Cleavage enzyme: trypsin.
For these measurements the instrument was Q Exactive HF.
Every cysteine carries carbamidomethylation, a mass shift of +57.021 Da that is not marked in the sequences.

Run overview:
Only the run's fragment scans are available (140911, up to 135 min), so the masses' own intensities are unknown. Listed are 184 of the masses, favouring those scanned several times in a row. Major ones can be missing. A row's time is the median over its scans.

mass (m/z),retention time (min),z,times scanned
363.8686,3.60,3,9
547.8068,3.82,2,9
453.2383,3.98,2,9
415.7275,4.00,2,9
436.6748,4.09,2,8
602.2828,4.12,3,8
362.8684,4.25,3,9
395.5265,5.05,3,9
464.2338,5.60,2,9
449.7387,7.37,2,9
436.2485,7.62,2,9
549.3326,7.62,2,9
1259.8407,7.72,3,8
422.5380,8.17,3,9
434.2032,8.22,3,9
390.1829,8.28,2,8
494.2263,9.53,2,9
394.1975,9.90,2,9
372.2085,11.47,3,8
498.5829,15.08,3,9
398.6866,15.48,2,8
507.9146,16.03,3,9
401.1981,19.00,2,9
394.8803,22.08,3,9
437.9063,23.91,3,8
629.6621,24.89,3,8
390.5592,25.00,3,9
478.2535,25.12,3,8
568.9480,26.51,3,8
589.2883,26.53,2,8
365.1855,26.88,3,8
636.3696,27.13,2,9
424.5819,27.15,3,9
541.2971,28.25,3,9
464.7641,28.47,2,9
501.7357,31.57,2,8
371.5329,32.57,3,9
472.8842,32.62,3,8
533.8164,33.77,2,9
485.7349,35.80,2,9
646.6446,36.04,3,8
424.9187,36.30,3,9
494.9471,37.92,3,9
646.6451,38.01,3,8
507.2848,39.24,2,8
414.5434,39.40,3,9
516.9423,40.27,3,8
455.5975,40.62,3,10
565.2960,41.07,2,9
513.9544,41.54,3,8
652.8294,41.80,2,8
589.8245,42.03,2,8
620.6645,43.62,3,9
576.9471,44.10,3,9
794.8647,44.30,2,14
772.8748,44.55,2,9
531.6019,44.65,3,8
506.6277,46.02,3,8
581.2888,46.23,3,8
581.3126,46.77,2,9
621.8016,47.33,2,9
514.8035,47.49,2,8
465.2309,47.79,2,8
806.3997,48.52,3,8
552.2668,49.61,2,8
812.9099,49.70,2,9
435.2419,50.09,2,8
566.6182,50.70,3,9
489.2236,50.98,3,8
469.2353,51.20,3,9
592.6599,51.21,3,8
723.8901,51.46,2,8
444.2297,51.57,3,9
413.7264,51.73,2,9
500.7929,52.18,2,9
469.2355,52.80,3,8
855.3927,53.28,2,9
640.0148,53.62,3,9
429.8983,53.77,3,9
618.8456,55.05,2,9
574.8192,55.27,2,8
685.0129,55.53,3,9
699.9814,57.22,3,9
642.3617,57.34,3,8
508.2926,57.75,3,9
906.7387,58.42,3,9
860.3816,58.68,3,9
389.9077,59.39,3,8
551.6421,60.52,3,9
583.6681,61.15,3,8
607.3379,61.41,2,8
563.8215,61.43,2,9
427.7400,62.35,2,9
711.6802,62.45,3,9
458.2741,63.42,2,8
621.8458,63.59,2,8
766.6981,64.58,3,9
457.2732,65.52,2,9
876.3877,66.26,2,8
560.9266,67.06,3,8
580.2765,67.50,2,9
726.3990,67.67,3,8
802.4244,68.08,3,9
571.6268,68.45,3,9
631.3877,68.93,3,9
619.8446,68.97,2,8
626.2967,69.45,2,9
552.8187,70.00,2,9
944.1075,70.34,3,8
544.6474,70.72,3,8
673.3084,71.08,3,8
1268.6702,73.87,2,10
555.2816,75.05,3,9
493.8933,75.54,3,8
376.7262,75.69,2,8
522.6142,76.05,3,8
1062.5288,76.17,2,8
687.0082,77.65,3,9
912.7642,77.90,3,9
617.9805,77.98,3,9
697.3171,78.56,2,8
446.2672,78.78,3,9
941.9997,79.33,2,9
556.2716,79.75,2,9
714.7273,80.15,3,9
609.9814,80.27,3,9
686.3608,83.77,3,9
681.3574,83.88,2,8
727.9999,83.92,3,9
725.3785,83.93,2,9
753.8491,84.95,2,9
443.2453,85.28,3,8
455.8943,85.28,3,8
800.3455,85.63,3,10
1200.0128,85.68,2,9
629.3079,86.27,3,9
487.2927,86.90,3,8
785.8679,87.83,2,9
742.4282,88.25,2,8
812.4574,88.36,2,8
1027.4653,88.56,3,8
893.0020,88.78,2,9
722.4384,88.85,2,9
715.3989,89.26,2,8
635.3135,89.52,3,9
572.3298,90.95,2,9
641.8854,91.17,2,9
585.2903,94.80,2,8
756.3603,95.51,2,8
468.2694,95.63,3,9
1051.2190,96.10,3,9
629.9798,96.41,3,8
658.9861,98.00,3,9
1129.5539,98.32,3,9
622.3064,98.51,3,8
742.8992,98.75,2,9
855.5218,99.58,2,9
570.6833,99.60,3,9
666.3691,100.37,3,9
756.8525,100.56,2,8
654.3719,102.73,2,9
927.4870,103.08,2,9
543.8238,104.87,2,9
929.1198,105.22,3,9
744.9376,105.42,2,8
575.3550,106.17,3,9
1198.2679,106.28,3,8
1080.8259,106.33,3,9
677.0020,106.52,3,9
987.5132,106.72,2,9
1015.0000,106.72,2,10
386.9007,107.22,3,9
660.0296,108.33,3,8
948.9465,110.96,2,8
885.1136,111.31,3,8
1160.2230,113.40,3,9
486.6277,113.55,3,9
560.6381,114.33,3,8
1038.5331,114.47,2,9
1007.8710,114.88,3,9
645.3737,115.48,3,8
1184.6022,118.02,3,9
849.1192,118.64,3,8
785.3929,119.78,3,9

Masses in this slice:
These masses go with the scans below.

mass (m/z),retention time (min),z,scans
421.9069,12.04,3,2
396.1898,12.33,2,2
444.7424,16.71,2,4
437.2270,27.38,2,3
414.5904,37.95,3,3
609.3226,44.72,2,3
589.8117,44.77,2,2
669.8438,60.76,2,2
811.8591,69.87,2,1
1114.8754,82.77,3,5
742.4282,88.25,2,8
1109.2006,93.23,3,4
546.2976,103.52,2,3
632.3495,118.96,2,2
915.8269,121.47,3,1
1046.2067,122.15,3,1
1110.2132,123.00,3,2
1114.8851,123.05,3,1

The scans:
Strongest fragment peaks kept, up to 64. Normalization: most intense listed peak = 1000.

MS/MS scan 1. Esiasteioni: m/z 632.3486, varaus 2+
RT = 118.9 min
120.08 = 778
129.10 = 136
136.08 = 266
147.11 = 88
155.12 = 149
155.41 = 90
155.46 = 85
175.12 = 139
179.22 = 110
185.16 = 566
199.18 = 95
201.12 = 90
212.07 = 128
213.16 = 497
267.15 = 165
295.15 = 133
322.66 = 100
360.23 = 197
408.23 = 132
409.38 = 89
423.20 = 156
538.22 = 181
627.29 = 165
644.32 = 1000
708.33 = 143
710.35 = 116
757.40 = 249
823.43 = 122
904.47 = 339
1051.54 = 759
Likeliest peptide: VIFFLPWEGR, confident, 99%
Peak labels: y1 at 175.12; y5 at 644.32; y5²⁺ at 322.66; y6 at 757.40; y7 at 904.47; y8 at 1051.54; b2 at 213.16; b3 at 360.23; y5-NH3 at 627.29; a2 at 185.16; internal FF-CO at 267.15; internal FF at 295.15; internal IFF at 408.23; immonium F at 120.08

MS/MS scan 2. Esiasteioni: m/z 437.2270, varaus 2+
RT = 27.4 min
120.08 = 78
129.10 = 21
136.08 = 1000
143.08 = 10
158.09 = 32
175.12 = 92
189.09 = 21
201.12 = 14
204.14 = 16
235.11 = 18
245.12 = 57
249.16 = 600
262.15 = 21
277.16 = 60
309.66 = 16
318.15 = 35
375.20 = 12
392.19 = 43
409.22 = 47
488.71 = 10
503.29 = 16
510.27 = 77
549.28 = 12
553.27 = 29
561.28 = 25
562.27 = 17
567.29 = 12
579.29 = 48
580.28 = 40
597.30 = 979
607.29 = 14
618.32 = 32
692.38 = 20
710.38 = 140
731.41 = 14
Likeliest peptide: YISTFSR, confident, 99%
Peak labels: y1 at 175.12; y2 at 262.15; y3 at 409.22; y4 at 510.27; y5 at 597.30; y6 at 710.38; b2 at 277.16; y1-NH3 at 158.09; y2-NH3 at 245.12; y3-NH3 at 392.19; y5-H2O at 579.29; y6-H2O at 692.38; a2 at 249.16; internal ST at 189.09; internal IS at 201.12; internal FS at 235.11; immonium F at 120.08; immonium Y at 136.08

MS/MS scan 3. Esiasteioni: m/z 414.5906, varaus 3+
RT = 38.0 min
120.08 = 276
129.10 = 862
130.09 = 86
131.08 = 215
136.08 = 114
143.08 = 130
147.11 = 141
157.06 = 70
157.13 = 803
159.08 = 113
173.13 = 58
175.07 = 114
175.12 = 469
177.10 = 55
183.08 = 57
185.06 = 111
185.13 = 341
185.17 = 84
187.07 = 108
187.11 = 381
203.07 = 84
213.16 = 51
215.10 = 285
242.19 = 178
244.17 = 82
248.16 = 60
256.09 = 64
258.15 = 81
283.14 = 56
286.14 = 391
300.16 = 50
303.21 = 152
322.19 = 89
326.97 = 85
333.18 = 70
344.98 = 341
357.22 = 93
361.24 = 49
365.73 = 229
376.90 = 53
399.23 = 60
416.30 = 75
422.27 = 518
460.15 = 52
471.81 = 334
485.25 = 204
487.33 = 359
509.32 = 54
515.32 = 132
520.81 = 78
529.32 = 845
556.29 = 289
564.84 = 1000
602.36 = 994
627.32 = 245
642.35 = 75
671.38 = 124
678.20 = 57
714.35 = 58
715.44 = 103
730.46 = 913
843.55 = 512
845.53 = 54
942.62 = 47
Likeliest peptide: GIEVVKEAIRK, confident, 98%
Peak labels: y1 at 147.11; y2 at 303.21; y3 at 416.30; y4 at 487.33; y4²⁺ at 244.17; y7 at 843.55; y7²⁺ at 422.27; y8 at 942.62; y8²⁺ at 471.81; b3 at 300.16; b4 at 399.23; y1-H2O at 129.10; y1-NH3 at 130.09

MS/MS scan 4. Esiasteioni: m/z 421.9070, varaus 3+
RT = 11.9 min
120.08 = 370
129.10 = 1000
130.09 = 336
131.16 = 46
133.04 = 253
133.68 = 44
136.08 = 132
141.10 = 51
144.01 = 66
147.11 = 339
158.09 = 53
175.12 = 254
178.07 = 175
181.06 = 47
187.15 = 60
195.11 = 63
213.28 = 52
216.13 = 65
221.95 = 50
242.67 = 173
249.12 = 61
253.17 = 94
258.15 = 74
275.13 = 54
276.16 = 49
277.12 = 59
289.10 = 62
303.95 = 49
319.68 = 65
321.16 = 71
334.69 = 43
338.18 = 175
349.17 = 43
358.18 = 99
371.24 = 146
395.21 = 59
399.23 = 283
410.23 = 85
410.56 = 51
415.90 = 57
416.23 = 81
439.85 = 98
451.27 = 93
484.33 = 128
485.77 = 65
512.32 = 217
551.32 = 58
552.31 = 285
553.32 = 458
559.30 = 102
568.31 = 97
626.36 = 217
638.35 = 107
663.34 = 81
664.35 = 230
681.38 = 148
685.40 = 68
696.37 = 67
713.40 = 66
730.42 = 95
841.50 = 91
Likeliest peptide: LRELNSKFEK, confident, 99%
Peak labels: y1 at 147.11; y2 at 276.16; y4 at 551.32; y5 at 638.35; y5²⁺ at 319.68; b3 at 399.23; b4 at 512.32; b5 at 626.36; b6 at 713.40; b7 at 841.50; b9²⁺ at 559.30; y1-H2O at 129.10; y1-NH3 at 130.09; y2-H2O at 258.15; b2-NH3 at 253.17; b6-NH3 at 696.37; b8-H2O²⁺ at 485.77; a3 at 371.24; a4 at 484.33; a6 at 685.40; parent-H2O³⁺ at 415.90; parent-NH3³⁺ at 416.23; immonium F at 120.08

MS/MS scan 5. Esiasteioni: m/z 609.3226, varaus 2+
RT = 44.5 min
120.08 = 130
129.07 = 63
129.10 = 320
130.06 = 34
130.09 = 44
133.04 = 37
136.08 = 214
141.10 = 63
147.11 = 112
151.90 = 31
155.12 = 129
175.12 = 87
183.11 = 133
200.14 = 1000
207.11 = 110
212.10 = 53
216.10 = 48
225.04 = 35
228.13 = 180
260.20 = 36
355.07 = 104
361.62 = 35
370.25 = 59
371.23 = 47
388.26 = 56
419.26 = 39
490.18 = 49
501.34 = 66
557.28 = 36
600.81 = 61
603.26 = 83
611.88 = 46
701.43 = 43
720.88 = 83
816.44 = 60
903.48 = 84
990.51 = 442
Likeliest peptide: NISSDEALQLK, confident, 99%
Peak labels: y1 at 147.11; y2 at 260.20; y3 at 388.26; y4 at 501.34; y6 at 701.43; y7 at 816.44; y8 at 903.48; y9 at 990.51; b2 at 228.13; y1-H2O at 129.10; y1-NH3 at 130.09; y3-NH3 at 371.23; a2 at 200.14; parent-NH3²⁺ at 600.81

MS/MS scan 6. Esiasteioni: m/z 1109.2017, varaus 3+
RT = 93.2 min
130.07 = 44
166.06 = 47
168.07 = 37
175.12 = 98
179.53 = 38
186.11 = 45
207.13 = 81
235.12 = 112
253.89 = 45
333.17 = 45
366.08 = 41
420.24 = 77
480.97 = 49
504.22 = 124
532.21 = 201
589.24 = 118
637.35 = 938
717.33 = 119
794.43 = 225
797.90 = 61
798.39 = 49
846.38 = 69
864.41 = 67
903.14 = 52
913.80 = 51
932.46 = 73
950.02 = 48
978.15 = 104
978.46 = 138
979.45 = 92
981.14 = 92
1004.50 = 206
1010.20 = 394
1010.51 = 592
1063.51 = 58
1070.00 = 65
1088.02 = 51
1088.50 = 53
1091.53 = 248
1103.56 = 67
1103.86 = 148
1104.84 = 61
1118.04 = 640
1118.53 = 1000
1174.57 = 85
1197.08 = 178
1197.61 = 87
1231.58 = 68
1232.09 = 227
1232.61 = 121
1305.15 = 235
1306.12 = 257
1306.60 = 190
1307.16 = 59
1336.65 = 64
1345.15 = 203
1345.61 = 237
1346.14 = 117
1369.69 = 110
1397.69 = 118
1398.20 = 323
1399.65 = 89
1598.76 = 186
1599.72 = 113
Likeliest peptide: (-17.03)-QADPHGKFNLPPSVMEHFETATRDPAFFR, probable, 90%
Peak labels: y1 at 175.12; y5 at 637.35; y13²⁺ at 797.90; y19²⁺ at 1118.04; y20²⁺ at 1174.57; y22²⁺ at 1305.15; y24²⁺ at 1397.69; b5 at 532.21; b6 at 589.24; b7 at 717.33; b8 at 864.41; b10 at 1091.53; b24²⁺ at 1345.15; y28-H2O²⁺ at 1598.76; b8-H2O at 846.38; a5 at 504.22; internal PHGK at 420.24; y19²⁺ M+1 at 1118.53; y24²⁺ M+1 at 1398.20

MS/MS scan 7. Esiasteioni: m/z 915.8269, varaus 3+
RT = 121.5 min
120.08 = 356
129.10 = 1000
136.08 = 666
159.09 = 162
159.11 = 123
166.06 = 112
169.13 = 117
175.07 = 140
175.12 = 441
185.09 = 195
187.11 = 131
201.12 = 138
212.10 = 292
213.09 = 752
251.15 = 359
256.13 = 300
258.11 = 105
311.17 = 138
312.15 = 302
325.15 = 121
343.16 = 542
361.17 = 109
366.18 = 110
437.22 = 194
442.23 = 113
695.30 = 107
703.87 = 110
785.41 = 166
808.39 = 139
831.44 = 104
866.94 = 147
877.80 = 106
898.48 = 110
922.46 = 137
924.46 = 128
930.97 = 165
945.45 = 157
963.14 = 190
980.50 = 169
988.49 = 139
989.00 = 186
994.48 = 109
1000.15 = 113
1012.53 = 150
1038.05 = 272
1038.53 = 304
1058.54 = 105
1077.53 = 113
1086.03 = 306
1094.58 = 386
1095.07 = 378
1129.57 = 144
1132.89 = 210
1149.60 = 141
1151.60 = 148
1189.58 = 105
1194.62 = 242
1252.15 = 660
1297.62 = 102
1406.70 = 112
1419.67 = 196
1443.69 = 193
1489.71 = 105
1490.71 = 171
Likeliest peptide: LKDSLLVQQLFRDIEDEEVWIR via the M+1 peak, probable, 90%
Peak labels: y1 at 175.12; y6 at 831.44; y14²⁺ at 924.46; y15²⁺ at 988.49; y16²⁺ at 1038.05; y17²⁺ at 1094.58; y19²⁺ at 1194.62; y20²⁺ at 1252.15; y21³⁺ at 877.80; immonium F at 120.08; immonium W at 159.09; y15²⁺ M+1 at 989.00

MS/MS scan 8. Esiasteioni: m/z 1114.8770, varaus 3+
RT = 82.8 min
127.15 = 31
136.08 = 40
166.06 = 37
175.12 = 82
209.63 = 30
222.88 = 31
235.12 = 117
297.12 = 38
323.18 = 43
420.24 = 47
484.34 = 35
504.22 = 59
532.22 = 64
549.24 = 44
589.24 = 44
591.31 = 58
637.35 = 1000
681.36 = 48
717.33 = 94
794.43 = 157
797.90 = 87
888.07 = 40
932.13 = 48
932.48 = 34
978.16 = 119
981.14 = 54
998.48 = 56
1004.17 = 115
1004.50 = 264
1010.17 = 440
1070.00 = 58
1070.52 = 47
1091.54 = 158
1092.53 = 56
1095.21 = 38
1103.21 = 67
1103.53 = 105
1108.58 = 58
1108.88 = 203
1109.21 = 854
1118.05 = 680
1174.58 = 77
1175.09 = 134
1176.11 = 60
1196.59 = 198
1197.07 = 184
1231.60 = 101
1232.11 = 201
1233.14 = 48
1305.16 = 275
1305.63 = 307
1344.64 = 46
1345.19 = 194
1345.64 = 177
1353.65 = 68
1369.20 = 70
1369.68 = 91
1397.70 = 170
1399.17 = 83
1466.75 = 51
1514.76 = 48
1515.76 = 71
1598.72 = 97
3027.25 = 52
Against scan 6, the neutral mass is about 17.03 Da heavier. Recurring here: scan 6's y1, y5, y13²⁺, y19²⁺, y20²⁺, y22²⁺ and y24²⁺. Shifted by that mass, divided by the ion's charge: that scan's b5 to 549.24, b24²⁺ to 1353.65.
Likeliest peptide: QADPHGKFNLPPSVMEHFETATRDPAFFR, probable, 90%
Peak labels: y1 at 175.12; y5 at 637.35; y10²⁺ at 591.31; y13²⁺ at 797.90; y19²⁺ at 1118.05; y20²⁺ at 1174.58; y21²⁺ at 1231.60; y22²⁺ at 1305.16; y23²⁺ at 1369.20; y24²⁺ at 1397.70; y26²⁺ at 1514.76; y26³⁺ at 1010.17; b5 at 549.24; b10 at 1108.58; b24²⁺ at 1353.65; b3-H2O at 297.12; b5-NH3 at 532.22; b6-NH3 at 589.24; b7-NH3 at 717.33; b10-NH3 at 1091.54; b24-H2O²⁺ at 1344.64; parent-H2O³⁺ at 1108.88; parent-NH3³⁺ at 1109.21; internal PH at 235.12; internal HGK at 323.18; internal PHGK at 420.24; y20²⁺ M+1 at 1175.09

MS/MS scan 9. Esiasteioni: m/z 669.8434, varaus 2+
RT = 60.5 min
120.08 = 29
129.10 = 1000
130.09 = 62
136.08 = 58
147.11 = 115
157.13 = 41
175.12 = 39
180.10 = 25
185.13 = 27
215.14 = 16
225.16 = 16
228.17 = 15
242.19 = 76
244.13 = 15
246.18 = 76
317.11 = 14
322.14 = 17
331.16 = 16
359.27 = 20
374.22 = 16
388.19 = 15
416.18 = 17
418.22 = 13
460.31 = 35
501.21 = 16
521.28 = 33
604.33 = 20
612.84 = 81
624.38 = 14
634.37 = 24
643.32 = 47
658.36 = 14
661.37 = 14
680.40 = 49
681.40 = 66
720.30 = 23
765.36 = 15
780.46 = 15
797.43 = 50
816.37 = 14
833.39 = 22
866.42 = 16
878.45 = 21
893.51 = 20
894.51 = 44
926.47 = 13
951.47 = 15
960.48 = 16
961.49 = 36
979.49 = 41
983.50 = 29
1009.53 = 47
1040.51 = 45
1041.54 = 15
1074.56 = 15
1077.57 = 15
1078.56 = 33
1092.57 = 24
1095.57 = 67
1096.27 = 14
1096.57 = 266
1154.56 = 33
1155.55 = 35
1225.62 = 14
Likeliest peptide: LANGGEYLFQAR, probable, 90%
Peak labels: y1 at 175.12; y3 at 374.22; y4 at 521.28; y5 at 634.37; y6 at 797.43; y7 at 926.47; y8 at 983.50; y9 at 1040.51; y10 at 1154.56; b2 at 185.13; a2 at 157.13; immonium F at 120.08; immonium Y at 136.08; y10 M+1 at 1155.55

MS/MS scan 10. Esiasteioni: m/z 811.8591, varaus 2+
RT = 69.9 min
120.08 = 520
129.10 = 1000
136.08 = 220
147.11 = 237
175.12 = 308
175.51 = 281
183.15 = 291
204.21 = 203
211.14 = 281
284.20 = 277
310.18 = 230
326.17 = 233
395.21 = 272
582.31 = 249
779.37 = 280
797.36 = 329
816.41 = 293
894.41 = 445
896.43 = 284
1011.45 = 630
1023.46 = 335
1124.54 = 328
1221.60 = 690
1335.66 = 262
Likeliest peptide: GDNDPIDVCEIGYR, confident, 99%
Peak labels: y1 at 175.12; y3 at 395.21; y6 at 797.36; y7 at 896.43; y8 at 1011.45; y9 at 1124.54; y10 at 1221.60; internal DPI at 326.17; immonium Y at 136.08

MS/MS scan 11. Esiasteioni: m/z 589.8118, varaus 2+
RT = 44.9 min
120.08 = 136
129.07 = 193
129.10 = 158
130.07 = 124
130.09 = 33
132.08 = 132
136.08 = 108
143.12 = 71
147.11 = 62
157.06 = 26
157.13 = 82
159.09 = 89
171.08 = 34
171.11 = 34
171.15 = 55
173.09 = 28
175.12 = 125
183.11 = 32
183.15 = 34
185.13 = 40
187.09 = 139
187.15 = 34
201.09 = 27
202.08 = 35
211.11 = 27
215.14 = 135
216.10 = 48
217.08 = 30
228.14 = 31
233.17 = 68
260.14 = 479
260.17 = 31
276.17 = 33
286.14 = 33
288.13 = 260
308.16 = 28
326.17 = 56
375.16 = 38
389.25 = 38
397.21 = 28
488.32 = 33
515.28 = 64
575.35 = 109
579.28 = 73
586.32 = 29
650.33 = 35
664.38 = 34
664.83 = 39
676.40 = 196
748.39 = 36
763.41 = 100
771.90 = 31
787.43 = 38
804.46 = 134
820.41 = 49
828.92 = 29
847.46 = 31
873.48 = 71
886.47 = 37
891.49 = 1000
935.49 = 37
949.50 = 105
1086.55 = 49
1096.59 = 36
Likeliest peptide: TWSQTSVLTR, confident, 99%
Peak labels: y1 at 175.12; y2 at 276.17; y3 at 389.25; y4 at 488.32; y5 at 575.35; y6 at 676.40; y7 at 804.46; y8 at 891.49; b2 at 288.13; b3 at 375.16; y7-NH3 at 787.43; y8-H2O at 873.48; a2 at 260.14; internal LT-CO at 187.15; internal LT at 215.14; internal SQ at 216.10; immonium W at 159.09

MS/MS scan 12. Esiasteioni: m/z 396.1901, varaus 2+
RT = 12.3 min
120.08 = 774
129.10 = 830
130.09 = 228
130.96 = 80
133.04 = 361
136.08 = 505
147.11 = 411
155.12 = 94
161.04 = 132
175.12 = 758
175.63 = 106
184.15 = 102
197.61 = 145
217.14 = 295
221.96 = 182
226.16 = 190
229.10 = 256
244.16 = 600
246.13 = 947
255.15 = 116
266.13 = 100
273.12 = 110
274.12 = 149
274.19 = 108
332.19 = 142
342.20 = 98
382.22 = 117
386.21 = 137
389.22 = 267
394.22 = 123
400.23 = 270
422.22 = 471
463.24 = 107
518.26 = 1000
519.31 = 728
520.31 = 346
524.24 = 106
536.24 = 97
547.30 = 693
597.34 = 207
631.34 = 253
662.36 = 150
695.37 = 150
Likeliest peptide: unidentified

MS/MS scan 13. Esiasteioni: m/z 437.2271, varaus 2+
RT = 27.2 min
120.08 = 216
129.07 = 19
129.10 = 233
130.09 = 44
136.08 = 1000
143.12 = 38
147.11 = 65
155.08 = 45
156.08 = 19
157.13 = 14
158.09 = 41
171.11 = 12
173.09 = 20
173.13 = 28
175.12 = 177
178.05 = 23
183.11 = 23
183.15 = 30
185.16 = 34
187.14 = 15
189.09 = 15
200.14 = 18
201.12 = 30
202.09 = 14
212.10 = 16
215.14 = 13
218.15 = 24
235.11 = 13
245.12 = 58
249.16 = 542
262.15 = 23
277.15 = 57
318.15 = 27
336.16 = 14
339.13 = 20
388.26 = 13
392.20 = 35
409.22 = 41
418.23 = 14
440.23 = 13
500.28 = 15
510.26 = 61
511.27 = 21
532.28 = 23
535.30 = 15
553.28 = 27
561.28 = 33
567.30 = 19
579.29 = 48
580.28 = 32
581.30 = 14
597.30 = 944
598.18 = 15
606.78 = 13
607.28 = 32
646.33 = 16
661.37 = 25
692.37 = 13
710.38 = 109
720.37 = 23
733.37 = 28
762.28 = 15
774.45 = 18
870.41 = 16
Same precursor as scan 2 and at about the same time. Shared peaks include that scan's b2, y1, y2, y3, y4, y5 and y6.
Likeliest peptide: YISTFSR, confident, 99%
Peak labels: y1 at 175.12; y2 at 262.15; y3 at 409.22; y4 at 510.26; y5 at 597.30; y6 at 710.38; b2 at 277.15; y1-NH3 at 158.09; y2-NH3 at 245.12; y3-NH3 at 392.20; y5-H2O at 579.29; y6-H2O at 692.37; a2 at 249.16; internal IS-CO at 173.13; internal IS-H2O at 183.11; internal ST at 189.09; internal IS at 201.12; internal FS at 235.11; internal STF-H2O at 318.15; internal STF at 336.16; immonium F at 120.08; immonium Y at 136.08

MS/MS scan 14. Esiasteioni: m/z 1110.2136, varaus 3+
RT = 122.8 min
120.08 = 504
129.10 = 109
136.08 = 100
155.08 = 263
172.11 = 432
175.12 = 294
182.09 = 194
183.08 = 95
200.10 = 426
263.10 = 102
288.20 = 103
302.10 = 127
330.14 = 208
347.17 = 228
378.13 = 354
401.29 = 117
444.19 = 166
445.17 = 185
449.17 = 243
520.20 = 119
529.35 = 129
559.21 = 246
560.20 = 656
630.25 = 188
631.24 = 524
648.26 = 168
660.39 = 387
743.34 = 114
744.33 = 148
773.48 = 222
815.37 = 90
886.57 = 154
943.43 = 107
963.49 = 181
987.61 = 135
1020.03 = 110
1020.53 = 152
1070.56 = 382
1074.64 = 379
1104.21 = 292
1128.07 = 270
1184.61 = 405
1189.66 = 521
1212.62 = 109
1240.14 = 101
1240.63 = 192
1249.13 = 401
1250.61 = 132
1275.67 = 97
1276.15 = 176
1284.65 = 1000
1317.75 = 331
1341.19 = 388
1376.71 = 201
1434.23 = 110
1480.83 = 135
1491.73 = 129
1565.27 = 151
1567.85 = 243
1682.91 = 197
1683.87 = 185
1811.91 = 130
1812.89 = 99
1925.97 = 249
Likeliest peptide: QAFDDAIAELDTLNEDSYKDSTLIMQLLR, confident, 99%
Peak labels: y1 at 175.12; y2 at 288.20; y3 at 401.29; y4 at 529.35; y5 at 660.39; y6 at 773.48; y7 at 886.57; y8 at 987.61; y9 at 1074.64; y10 at 1189.66; y11 at 1317.75; y12 at 1480.83; y13 at 1567.85; y15 at 1811.91; y16 at 1925.97; y16²⁺ at 963.49; y17²⁺ at 1020.03; y18²⁺ at 1070.56; y19²⁺ at 1128.07; y20²⁺ at 1184.61; y21²⁺ at 1249.13; y22²⁺ at 1284.65; y23²⁺ at 1341.19; y24²⁺ at 1376.71; y25²⁺ at 1434.23; y26²⁺ at 1491.73; y27²⁺ at 1565.27; b2 at 200.10; b3 at 347.17; b6 at 648.26; y21-H2O²⁺ at 1240.14; y21-NH3²⁺ at 1240.63; y22-NH3²⁺ at 1276.15; b2-H2O at 182.09; b2-NH3 at 183.08; b3-NH3 at 330.14; b4-H2O at 444.19; b4-NH3 at 445.17; b5-H2O at 559.21; b5-NH3 at 560.20; b6-H2O at 630.25; b6-NH3 at 631.24; b7-H2O at 743.34; b7-NH3 at 744.33; b9-H2O at 943.43; a2 at 172.11; parent-H2O³⁺ at 1104.21; internal FD at 263.10; internal DDA at 302.10; internal FDD at 378.13; internal AFDD at 449.17; immonium F at 120.08; immonium Y at 136.08; y17²⁺ M+1 at 1020.53

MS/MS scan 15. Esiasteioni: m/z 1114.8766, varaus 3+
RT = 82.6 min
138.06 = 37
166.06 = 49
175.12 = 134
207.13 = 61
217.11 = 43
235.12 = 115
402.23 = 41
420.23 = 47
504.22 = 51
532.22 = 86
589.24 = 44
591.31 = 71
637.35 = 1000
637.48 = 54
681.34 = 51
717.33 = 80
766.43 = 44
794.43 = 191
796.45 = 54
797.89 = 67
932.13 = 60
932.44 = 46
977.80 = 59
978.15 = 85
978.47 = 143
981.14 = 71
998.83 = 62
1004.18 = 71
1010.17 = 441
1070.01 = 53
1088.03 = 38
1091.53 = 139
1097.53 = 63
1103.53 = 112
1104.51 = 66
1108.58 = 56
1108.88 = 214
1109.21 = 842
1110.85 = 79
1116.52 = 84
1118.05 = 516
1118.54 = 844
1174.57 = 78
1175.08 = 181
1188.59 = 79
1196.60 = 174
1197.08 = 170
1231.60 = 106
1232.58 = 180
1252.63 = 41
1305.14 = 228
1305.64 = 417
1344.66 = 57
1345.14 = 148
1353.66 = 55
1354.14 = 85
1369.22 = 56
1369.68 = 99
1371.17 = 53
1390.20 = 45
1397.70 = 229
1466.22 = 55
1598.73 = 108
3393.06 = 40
The same precursor as scan 8 and at about the same time. Recurring here: that scan's y10²⁺, y13²⁺, y19²⁺, y20²⁺, y21²⁺, y22²⁺, y24²⁺ and y26³⁺.
Likeliest peptide: QADPHGKFNLPPSVMEHFETATRDPAFFR, probable, 90%
Peak labels: y1 at 175.12; y5 at 637.35; y10²⁺ at 591.31; y13²⁺ at 797.89; y19²⁺ at 1118.05; y20²⁺ at 1174.57; y21²⁺ at 1231.60; y22²⁺ at 1305.14; y24²⁺ at 1397.70; y25²⁺ at 1466.22; y26³⁺ at 1010.17; b24²⁺ at 1353.66; b5-NH3 at 532.22; b6-NH3 at 589.24; b7-NH3 at 717.33; b10-NH3 at 1091.53; b11-NH3 at 1188.59; b24-H2O²⁺ at 1344.66; b24-NH3²⁺ at 1345.14; parent-H2O³⁺ at 1108.88; parent-NH3³⁺ at 1109.21; internal PH-CO at 207.13; internal PH at 235.12; internal PHGK at 420.23; y19²⁺ M+1 at 1118.54; y20²⁺ M+1 at 1175.08; y22²⁺ M+1 at 1305.64

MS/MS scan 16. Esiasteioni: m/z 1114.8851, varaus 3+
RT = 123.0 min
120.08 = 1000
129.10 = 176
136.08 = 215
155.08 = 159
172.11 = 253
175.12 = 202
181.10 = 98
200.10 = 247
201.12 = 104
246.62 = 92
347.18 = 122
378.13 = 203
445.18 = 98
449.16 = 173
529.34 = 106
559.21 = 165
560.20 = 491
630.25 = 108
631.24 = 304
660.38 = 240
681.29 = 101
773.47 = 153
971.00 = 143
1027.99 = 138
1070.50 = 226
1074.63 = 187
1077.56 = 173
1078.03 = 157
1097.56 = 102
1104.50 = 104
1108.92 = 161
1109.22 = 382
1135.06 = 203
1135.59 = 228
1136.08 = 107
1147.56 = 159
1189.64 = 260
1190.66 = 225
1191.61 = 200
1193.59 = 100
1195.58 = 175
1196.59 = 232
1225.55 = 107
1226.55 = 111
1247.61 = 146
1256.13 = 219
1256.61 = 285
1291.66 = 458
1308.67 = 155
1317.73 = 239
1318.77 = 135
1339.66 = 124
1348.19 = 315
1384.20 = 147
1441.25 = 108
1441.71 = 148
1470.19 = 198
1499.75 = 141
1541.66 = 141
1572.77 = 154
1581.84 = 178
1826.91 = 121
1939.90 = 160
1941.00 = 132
Likeliest peptide: QAFDDAIAELDTLNED(+14.02)SYKDSTLIMQLLR, unlikely, 35%; or QAFDDAIAELDTLNE(+14.02)DSYKDSTLIMQLLR, unlikely, 30%; or QAFDDAIAELDTLNEDSYK(+14.02)DSTLIMQLLR, unlikely, 15%; or QAFDDAIAELDTLNEDSYKD(+14.02)STLIMQLLR, unlikely, 5%
Localization is not certain.
Peak labels, taking the likeliest candidate: y1 at 175.12; y4 at 529.34; y5 at 660.38; y6 at 773.47; y9 at 1074.63; y18²⁺ at 1077.56; y19²⁺ at 1135.06; y20²⁺ at 1191.61; y21²⁺ at 1256.13; y22²⁺ at 1291.66; y23²⁺ at 1348.19; b2 at 200.10; b3 at 347.18; y21-NH3²⁺ at 1247.61; b5-H2O at 559.21; b5-NH3 at 560.20; b6-H2O at 630.25; b6-NH3 at 631.24; a2 at 172.11; parent-NH3³⁺ at 1109.22; internal FDD at 378.13; internal AFDD at 449.16; immonium F at 120.08; immonium Y at 136.08

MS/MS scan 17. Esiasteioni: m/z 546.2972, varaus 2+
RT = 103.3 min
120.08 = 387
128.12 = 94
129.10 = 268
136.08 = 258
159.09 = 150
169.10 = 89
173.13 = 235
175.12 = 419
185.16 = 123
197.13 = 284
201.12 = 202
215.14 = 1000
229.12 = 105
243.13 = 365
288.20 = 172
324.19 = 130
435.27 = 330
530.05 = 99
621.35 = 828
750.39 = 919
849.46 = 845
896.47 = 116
Likeliest peptide: ELVEWFLR, confident, 99%
Peak labels: y1 at 175.12; y2 at 288.20; y3 at 435.27; y4 at 621.35; y5 at 750.39; y6 at 849.46; b2 at 243.13; b3-H2O at 324.19; a2 at 215.14; internal VE-CO at 201.12; internal VE at 229.12; immonium F at 120.08; immonium W at 159.09

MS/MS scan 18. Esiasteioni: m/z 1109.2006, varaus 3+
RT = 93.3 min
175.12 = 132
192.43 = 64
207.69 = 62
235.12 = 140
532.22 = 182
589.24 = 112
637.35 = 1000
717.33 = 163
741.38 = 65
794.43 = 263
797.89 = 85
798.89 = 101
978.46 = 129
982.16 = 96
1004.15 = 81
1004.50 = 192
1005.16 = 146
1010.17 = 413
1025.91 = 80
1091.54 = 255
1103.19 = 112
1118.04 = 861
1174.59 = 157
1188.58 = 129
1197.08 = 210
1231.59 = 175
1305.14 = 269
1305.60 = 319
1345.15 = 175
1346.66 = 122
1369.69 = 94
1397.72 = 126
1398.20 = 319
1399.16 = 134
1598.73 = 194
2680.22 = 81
Same precursor as scan 6 and at about the same time. The peaks in common include scan 6's b10, b24²⁺, y1, y5, y13²⁺, y19²⁺, y20²⁺ and y22²⁺.
Likeliest peptide: (-17.03)-QADPHGKFNLPPSVMEHFETATRDPAFFR, probable, 90%
Peak labels: y1 at 175.12; y5 at 637.35; y13²⁺ at 797.89; y19²⁺ at 1118.04; y20²⁺ at 1174.59; y21²⁺ at 1231.59; y22²⁺ at 1305.14; y26³⁺ at 1010.17; b5 at 532.22; b6 at 589.24; b7 at 717.33; b9 at 978.46; b10 at 1091.54; b11 at 1188.58; b24²⁺ at 1345.15; parent-H2O³⁺ at 1103.19; internal PH at 235.12

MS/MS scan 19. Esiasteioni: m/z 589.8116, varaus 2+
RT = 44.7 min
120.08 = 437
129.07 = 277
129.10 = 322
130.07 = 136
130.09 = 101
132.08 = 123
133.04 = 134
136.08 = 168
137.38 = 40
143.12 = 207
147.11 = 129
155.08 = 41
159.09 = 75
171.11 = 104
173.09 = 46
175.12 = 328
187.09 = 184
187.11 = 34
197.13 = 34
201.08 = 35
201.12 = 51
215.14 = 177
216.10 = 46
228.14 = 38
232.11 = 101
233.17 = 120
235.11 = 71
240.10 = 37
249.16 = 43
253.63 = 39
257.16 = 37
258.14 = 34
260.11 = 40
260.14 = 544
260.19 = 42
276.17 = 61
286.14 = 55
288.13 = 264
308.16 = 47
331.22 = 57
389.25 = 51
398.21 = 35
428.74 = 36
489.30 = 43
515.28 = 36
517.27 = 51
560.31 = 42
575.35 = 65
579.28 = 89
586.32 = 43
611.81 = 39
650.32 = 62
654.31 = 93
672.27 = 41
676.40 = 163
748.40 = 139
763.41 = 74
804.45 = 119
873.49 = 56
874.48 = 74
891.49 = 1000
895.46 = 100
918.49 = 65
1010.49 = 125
Same precursor as scan 11 and at about the same time. Recurring here: that scan's b2, y1, y2, y3, y5, y6, y7 and y8.
Likeliest peptide: TWSQTSVLTR, confident, 99%
Peak labels: y1 at 175.12; y2 at 276.17; y3 at 389.25; y5 at 575.35; y6 at 676.40; y7 at 804.45; y8 at 891.49; b2 at 288.13; y8-H2O at 873.49; y8-NH3 at 874.48; a2 at 260.14; immonium W at 159.09

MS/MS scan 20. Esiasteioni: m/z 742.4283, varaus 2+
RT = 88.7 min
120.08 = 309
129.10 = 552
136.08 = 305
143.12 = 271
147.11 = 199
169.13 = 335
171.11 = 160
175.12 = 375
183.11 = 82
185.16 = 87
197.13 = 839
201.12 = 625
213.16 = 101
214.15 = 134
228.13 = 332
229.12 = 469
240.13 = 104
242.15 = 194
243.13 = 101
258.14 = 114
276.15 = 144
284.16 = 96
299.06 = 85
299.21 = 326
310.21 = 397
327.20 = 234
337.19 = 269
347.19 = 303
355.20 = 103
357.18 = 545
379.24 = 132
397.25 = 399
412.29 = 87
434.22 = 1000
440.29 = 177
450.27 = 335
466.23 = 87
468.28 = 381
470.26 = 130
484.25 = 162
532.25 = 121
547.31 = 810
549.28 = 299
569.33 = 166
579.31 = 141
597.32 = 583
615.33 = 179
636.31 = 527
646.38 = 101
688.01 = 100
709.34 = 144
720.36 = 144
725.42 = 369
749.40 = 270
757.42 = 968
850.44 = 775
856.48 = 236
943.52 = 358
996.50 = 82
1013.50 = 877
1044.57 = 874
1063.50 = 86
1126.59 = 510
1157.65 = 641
Likeliest peptide: GLGVLTSVPLTGVDR, confident, 99%
Peak labels: y1 at 175.12; y7 at 757.42; y8 at 856.48; y9 at 943.52; y10 at 1044.57; y11 at 1157.65; b2 at 171.11; b3 at 228.13; b4 at 327.20; b5 at 440.29; a2 at 143.12; a4 at 299.21; a5 at 412.29; internal TGV-H2O at 240.13; internal TGV at 258.14; internal SVP at 284.16; internal VPL at 310.21; internal SVPL at 397.25; internal PLTGV at 468.28

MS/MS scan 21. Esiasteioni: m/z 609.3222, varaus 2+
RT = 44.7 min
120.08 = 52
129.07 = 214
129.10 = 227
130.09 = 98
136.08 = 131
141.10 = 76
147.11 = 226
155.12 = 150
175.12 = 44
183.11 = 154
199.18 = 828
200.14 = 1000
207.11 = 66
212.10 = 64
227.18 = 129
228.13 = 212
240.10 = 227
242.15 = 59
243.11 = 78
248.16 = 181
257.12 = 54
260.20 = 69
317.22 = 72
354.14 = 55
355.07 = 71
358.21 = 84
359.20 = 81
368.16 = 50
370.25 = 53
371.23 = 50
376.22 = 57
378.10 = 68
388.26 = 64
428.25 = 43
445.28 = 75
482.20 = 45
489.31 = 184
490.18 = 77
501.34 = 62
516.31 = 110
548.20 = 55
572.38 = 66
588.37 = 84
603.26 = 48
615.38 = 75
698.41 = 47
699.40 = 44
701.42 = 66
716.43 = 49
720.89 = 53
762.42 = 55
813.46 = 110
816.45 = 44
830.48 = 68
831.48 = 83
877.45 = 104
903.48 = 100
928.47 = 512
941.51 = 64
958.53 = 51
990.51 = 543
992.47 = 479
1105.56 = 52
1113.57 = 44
Same precursor as scan 5 and at about the same time. Shared peaks include that scan's y1, y2, y3, y4, y6, y7, y8 and y9.
Likeliest peptide: NISSDEALQLK, confident, 99%
Peak labels: y1 at 147.11; y2 at 260.20; y3 at 388.26; y4 at 501.34; y5 at 572.38; y6 at 701.42; y7 at 816.45; y8 at 903.48; y9 at 990.51; b2 at 228.13; y1-H2O at 129.10; y1-NH3 at 130.09; y3-H2O at 370.25; y3-NH3 at 371.23; a2 at 200.14
Probable second peptide in the scan: LIDDM(+15.99)VAQGLK (2+), giving b2 at 227.18; y3 at 317.22; y4 at 445.28; y5 at 516.31; y6 at 615.38; y7 at 762.42; y8 at 877.45; y9 at 992.47; y10 at 1105.56

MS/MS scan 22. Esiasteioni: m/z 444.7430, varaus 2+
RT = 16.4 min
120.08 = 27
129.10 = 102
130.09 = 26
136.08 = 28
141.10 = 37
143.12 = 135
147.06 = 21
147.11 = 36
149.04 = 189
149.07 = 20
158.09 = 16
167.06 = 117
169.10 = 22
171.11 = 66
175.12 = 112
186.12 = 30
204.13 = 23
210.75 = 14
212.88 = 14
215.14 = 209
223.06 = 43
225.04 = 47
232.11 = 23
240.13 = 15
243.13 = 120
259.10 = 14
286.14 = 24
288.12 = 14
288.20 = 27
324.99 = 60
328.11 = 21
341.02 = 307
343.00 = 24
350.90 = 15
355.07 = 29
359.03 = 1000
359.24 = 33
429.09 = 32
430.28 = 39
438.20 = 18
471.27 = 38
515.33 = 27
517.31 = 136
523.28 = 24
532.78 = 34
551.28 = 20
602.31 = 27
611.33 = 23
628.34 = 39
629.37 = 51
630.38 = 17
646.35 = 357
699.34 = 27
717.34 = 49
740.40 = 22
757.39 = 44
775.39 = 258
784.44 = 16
Likeliest peptide: IEESAALR, confident, 99%
Peak labels: y1 at 175.12; y2 at 288.20; y3 at 359.24; y4 at 430.28; y5 at 517.31; y6 at 646.35; y7 at 775.39; b2 at 243.13; y1-NH3 at 158.09; y6-H2O at 628.34; y7-H2O at 757.39; a2 at 215.14; internal ESA at 288.12

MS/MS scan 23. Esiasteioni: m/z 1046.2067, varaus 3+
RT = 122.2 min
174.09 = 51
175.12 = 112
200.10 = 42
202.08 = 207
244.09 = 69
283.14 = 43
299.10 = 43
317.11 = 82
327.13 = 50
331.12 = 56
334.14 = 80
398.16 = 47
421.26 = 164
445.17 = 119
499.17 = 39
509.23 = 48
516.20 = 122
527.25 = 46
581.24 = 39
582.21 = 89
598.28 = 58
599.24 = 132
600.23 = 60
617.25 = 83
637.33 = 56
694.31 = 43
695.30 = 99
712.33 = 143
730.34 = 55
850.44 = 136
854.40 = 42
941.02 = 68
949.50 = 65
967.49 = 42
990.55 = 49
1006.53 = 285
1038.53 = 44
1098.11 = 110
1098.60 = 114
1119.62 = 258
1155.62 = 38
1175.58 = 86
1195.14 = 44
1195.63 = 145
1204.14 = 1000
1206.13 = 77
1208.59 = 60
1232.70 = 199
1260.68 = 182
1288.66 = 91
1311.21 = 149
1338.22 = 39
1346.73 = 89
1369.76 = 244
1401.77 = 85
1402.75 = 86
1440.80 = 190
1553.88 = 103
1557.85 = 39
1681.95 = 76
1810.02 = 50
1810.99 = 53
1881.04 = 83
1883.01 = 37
Likeliest peptide: NSDQATLPDNTVAQQLAHLLGVNVTDFVR, confident, 99%
Peak labels: y1 at 175.12; y3 at 421.26; y5 at 637.33; y7 at 850.44; y8 at 949.50; y9 at 1006.53; y10 at 1119.62; y11 at 1232.70; y12 at 1369.76; y13 at 1440.80; y14 at 1553.88; y15 at 1681.95; y17 at 1881.04; y17²⁺ at 941.02; y18²⁺ at 990.55; y20²⁺ at 1098.11; y21²⁺ at 1155.62; y22²⁺ at 1204.14; y23²⁺ at 1260.68; y24²⁺ at 1311.21; y25²⁺ at 1346.73; b2 at 202.08; b3 at 317.11; b4 at 445.17; b5 at 516.20; b6 at 617.25; b7 at 730.34; y22-H2O²⁺ at 1195.14; y22-NH3²⁺ at 1195.63; y25-NH3²⁺ at 1338.22; b3-H2O at 299.10; b6-H2O at 599.24; b7-H2O at 712.33; a2 at 174.09; internal QA at 200.10; internal DQ at 244.09; internal PDN at 327.13; internal SDQ at 331.12; internal PDNTV at 527.25; internal PDNTVA at 598.28

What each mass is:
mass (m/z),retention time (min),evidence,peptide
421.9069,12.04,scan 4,LRELNSKFEK
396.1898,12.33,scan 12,unlabelled
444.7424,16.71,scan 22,IEESAALR
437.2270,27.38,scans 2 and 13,YISTFSR
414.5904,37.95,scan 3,GIEVVKEAIRK
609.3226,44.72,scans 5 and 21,NISSDEALQLK
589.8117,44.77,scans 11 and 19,TWSQTSVLTR
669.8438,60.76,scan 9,LANGGEYLFQAR
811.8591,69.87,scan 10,GDNDPIDVCEIGYR
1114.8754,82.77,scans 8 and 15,QADPHGKFNLPPSVMEHFETATRDPAFFR
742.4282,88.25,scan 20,GLGVLTSVPLTGVDR
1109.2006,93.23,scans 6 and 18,(-17.03)-QADPHGKFNLPPSVMEHFETATRDPAFFR
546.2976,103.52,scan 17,ELVEWFLR
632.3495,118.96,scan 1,VIFFLPWEGR
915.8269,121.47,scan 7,LKDSLLVQQLFRDIEDEEVWIR via the M+1 peak
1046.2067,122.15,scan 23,NSDQATLPDNTVAQQLAHLLGVNVTDFVR
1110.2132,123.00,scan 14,QAFDDAIAELDTLNEDSYKDSTLIMQLLR
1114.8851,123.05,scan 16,QAFDDAIAELDTLNED(+14.02)SYKDSTLIMQLLR (site uncertain)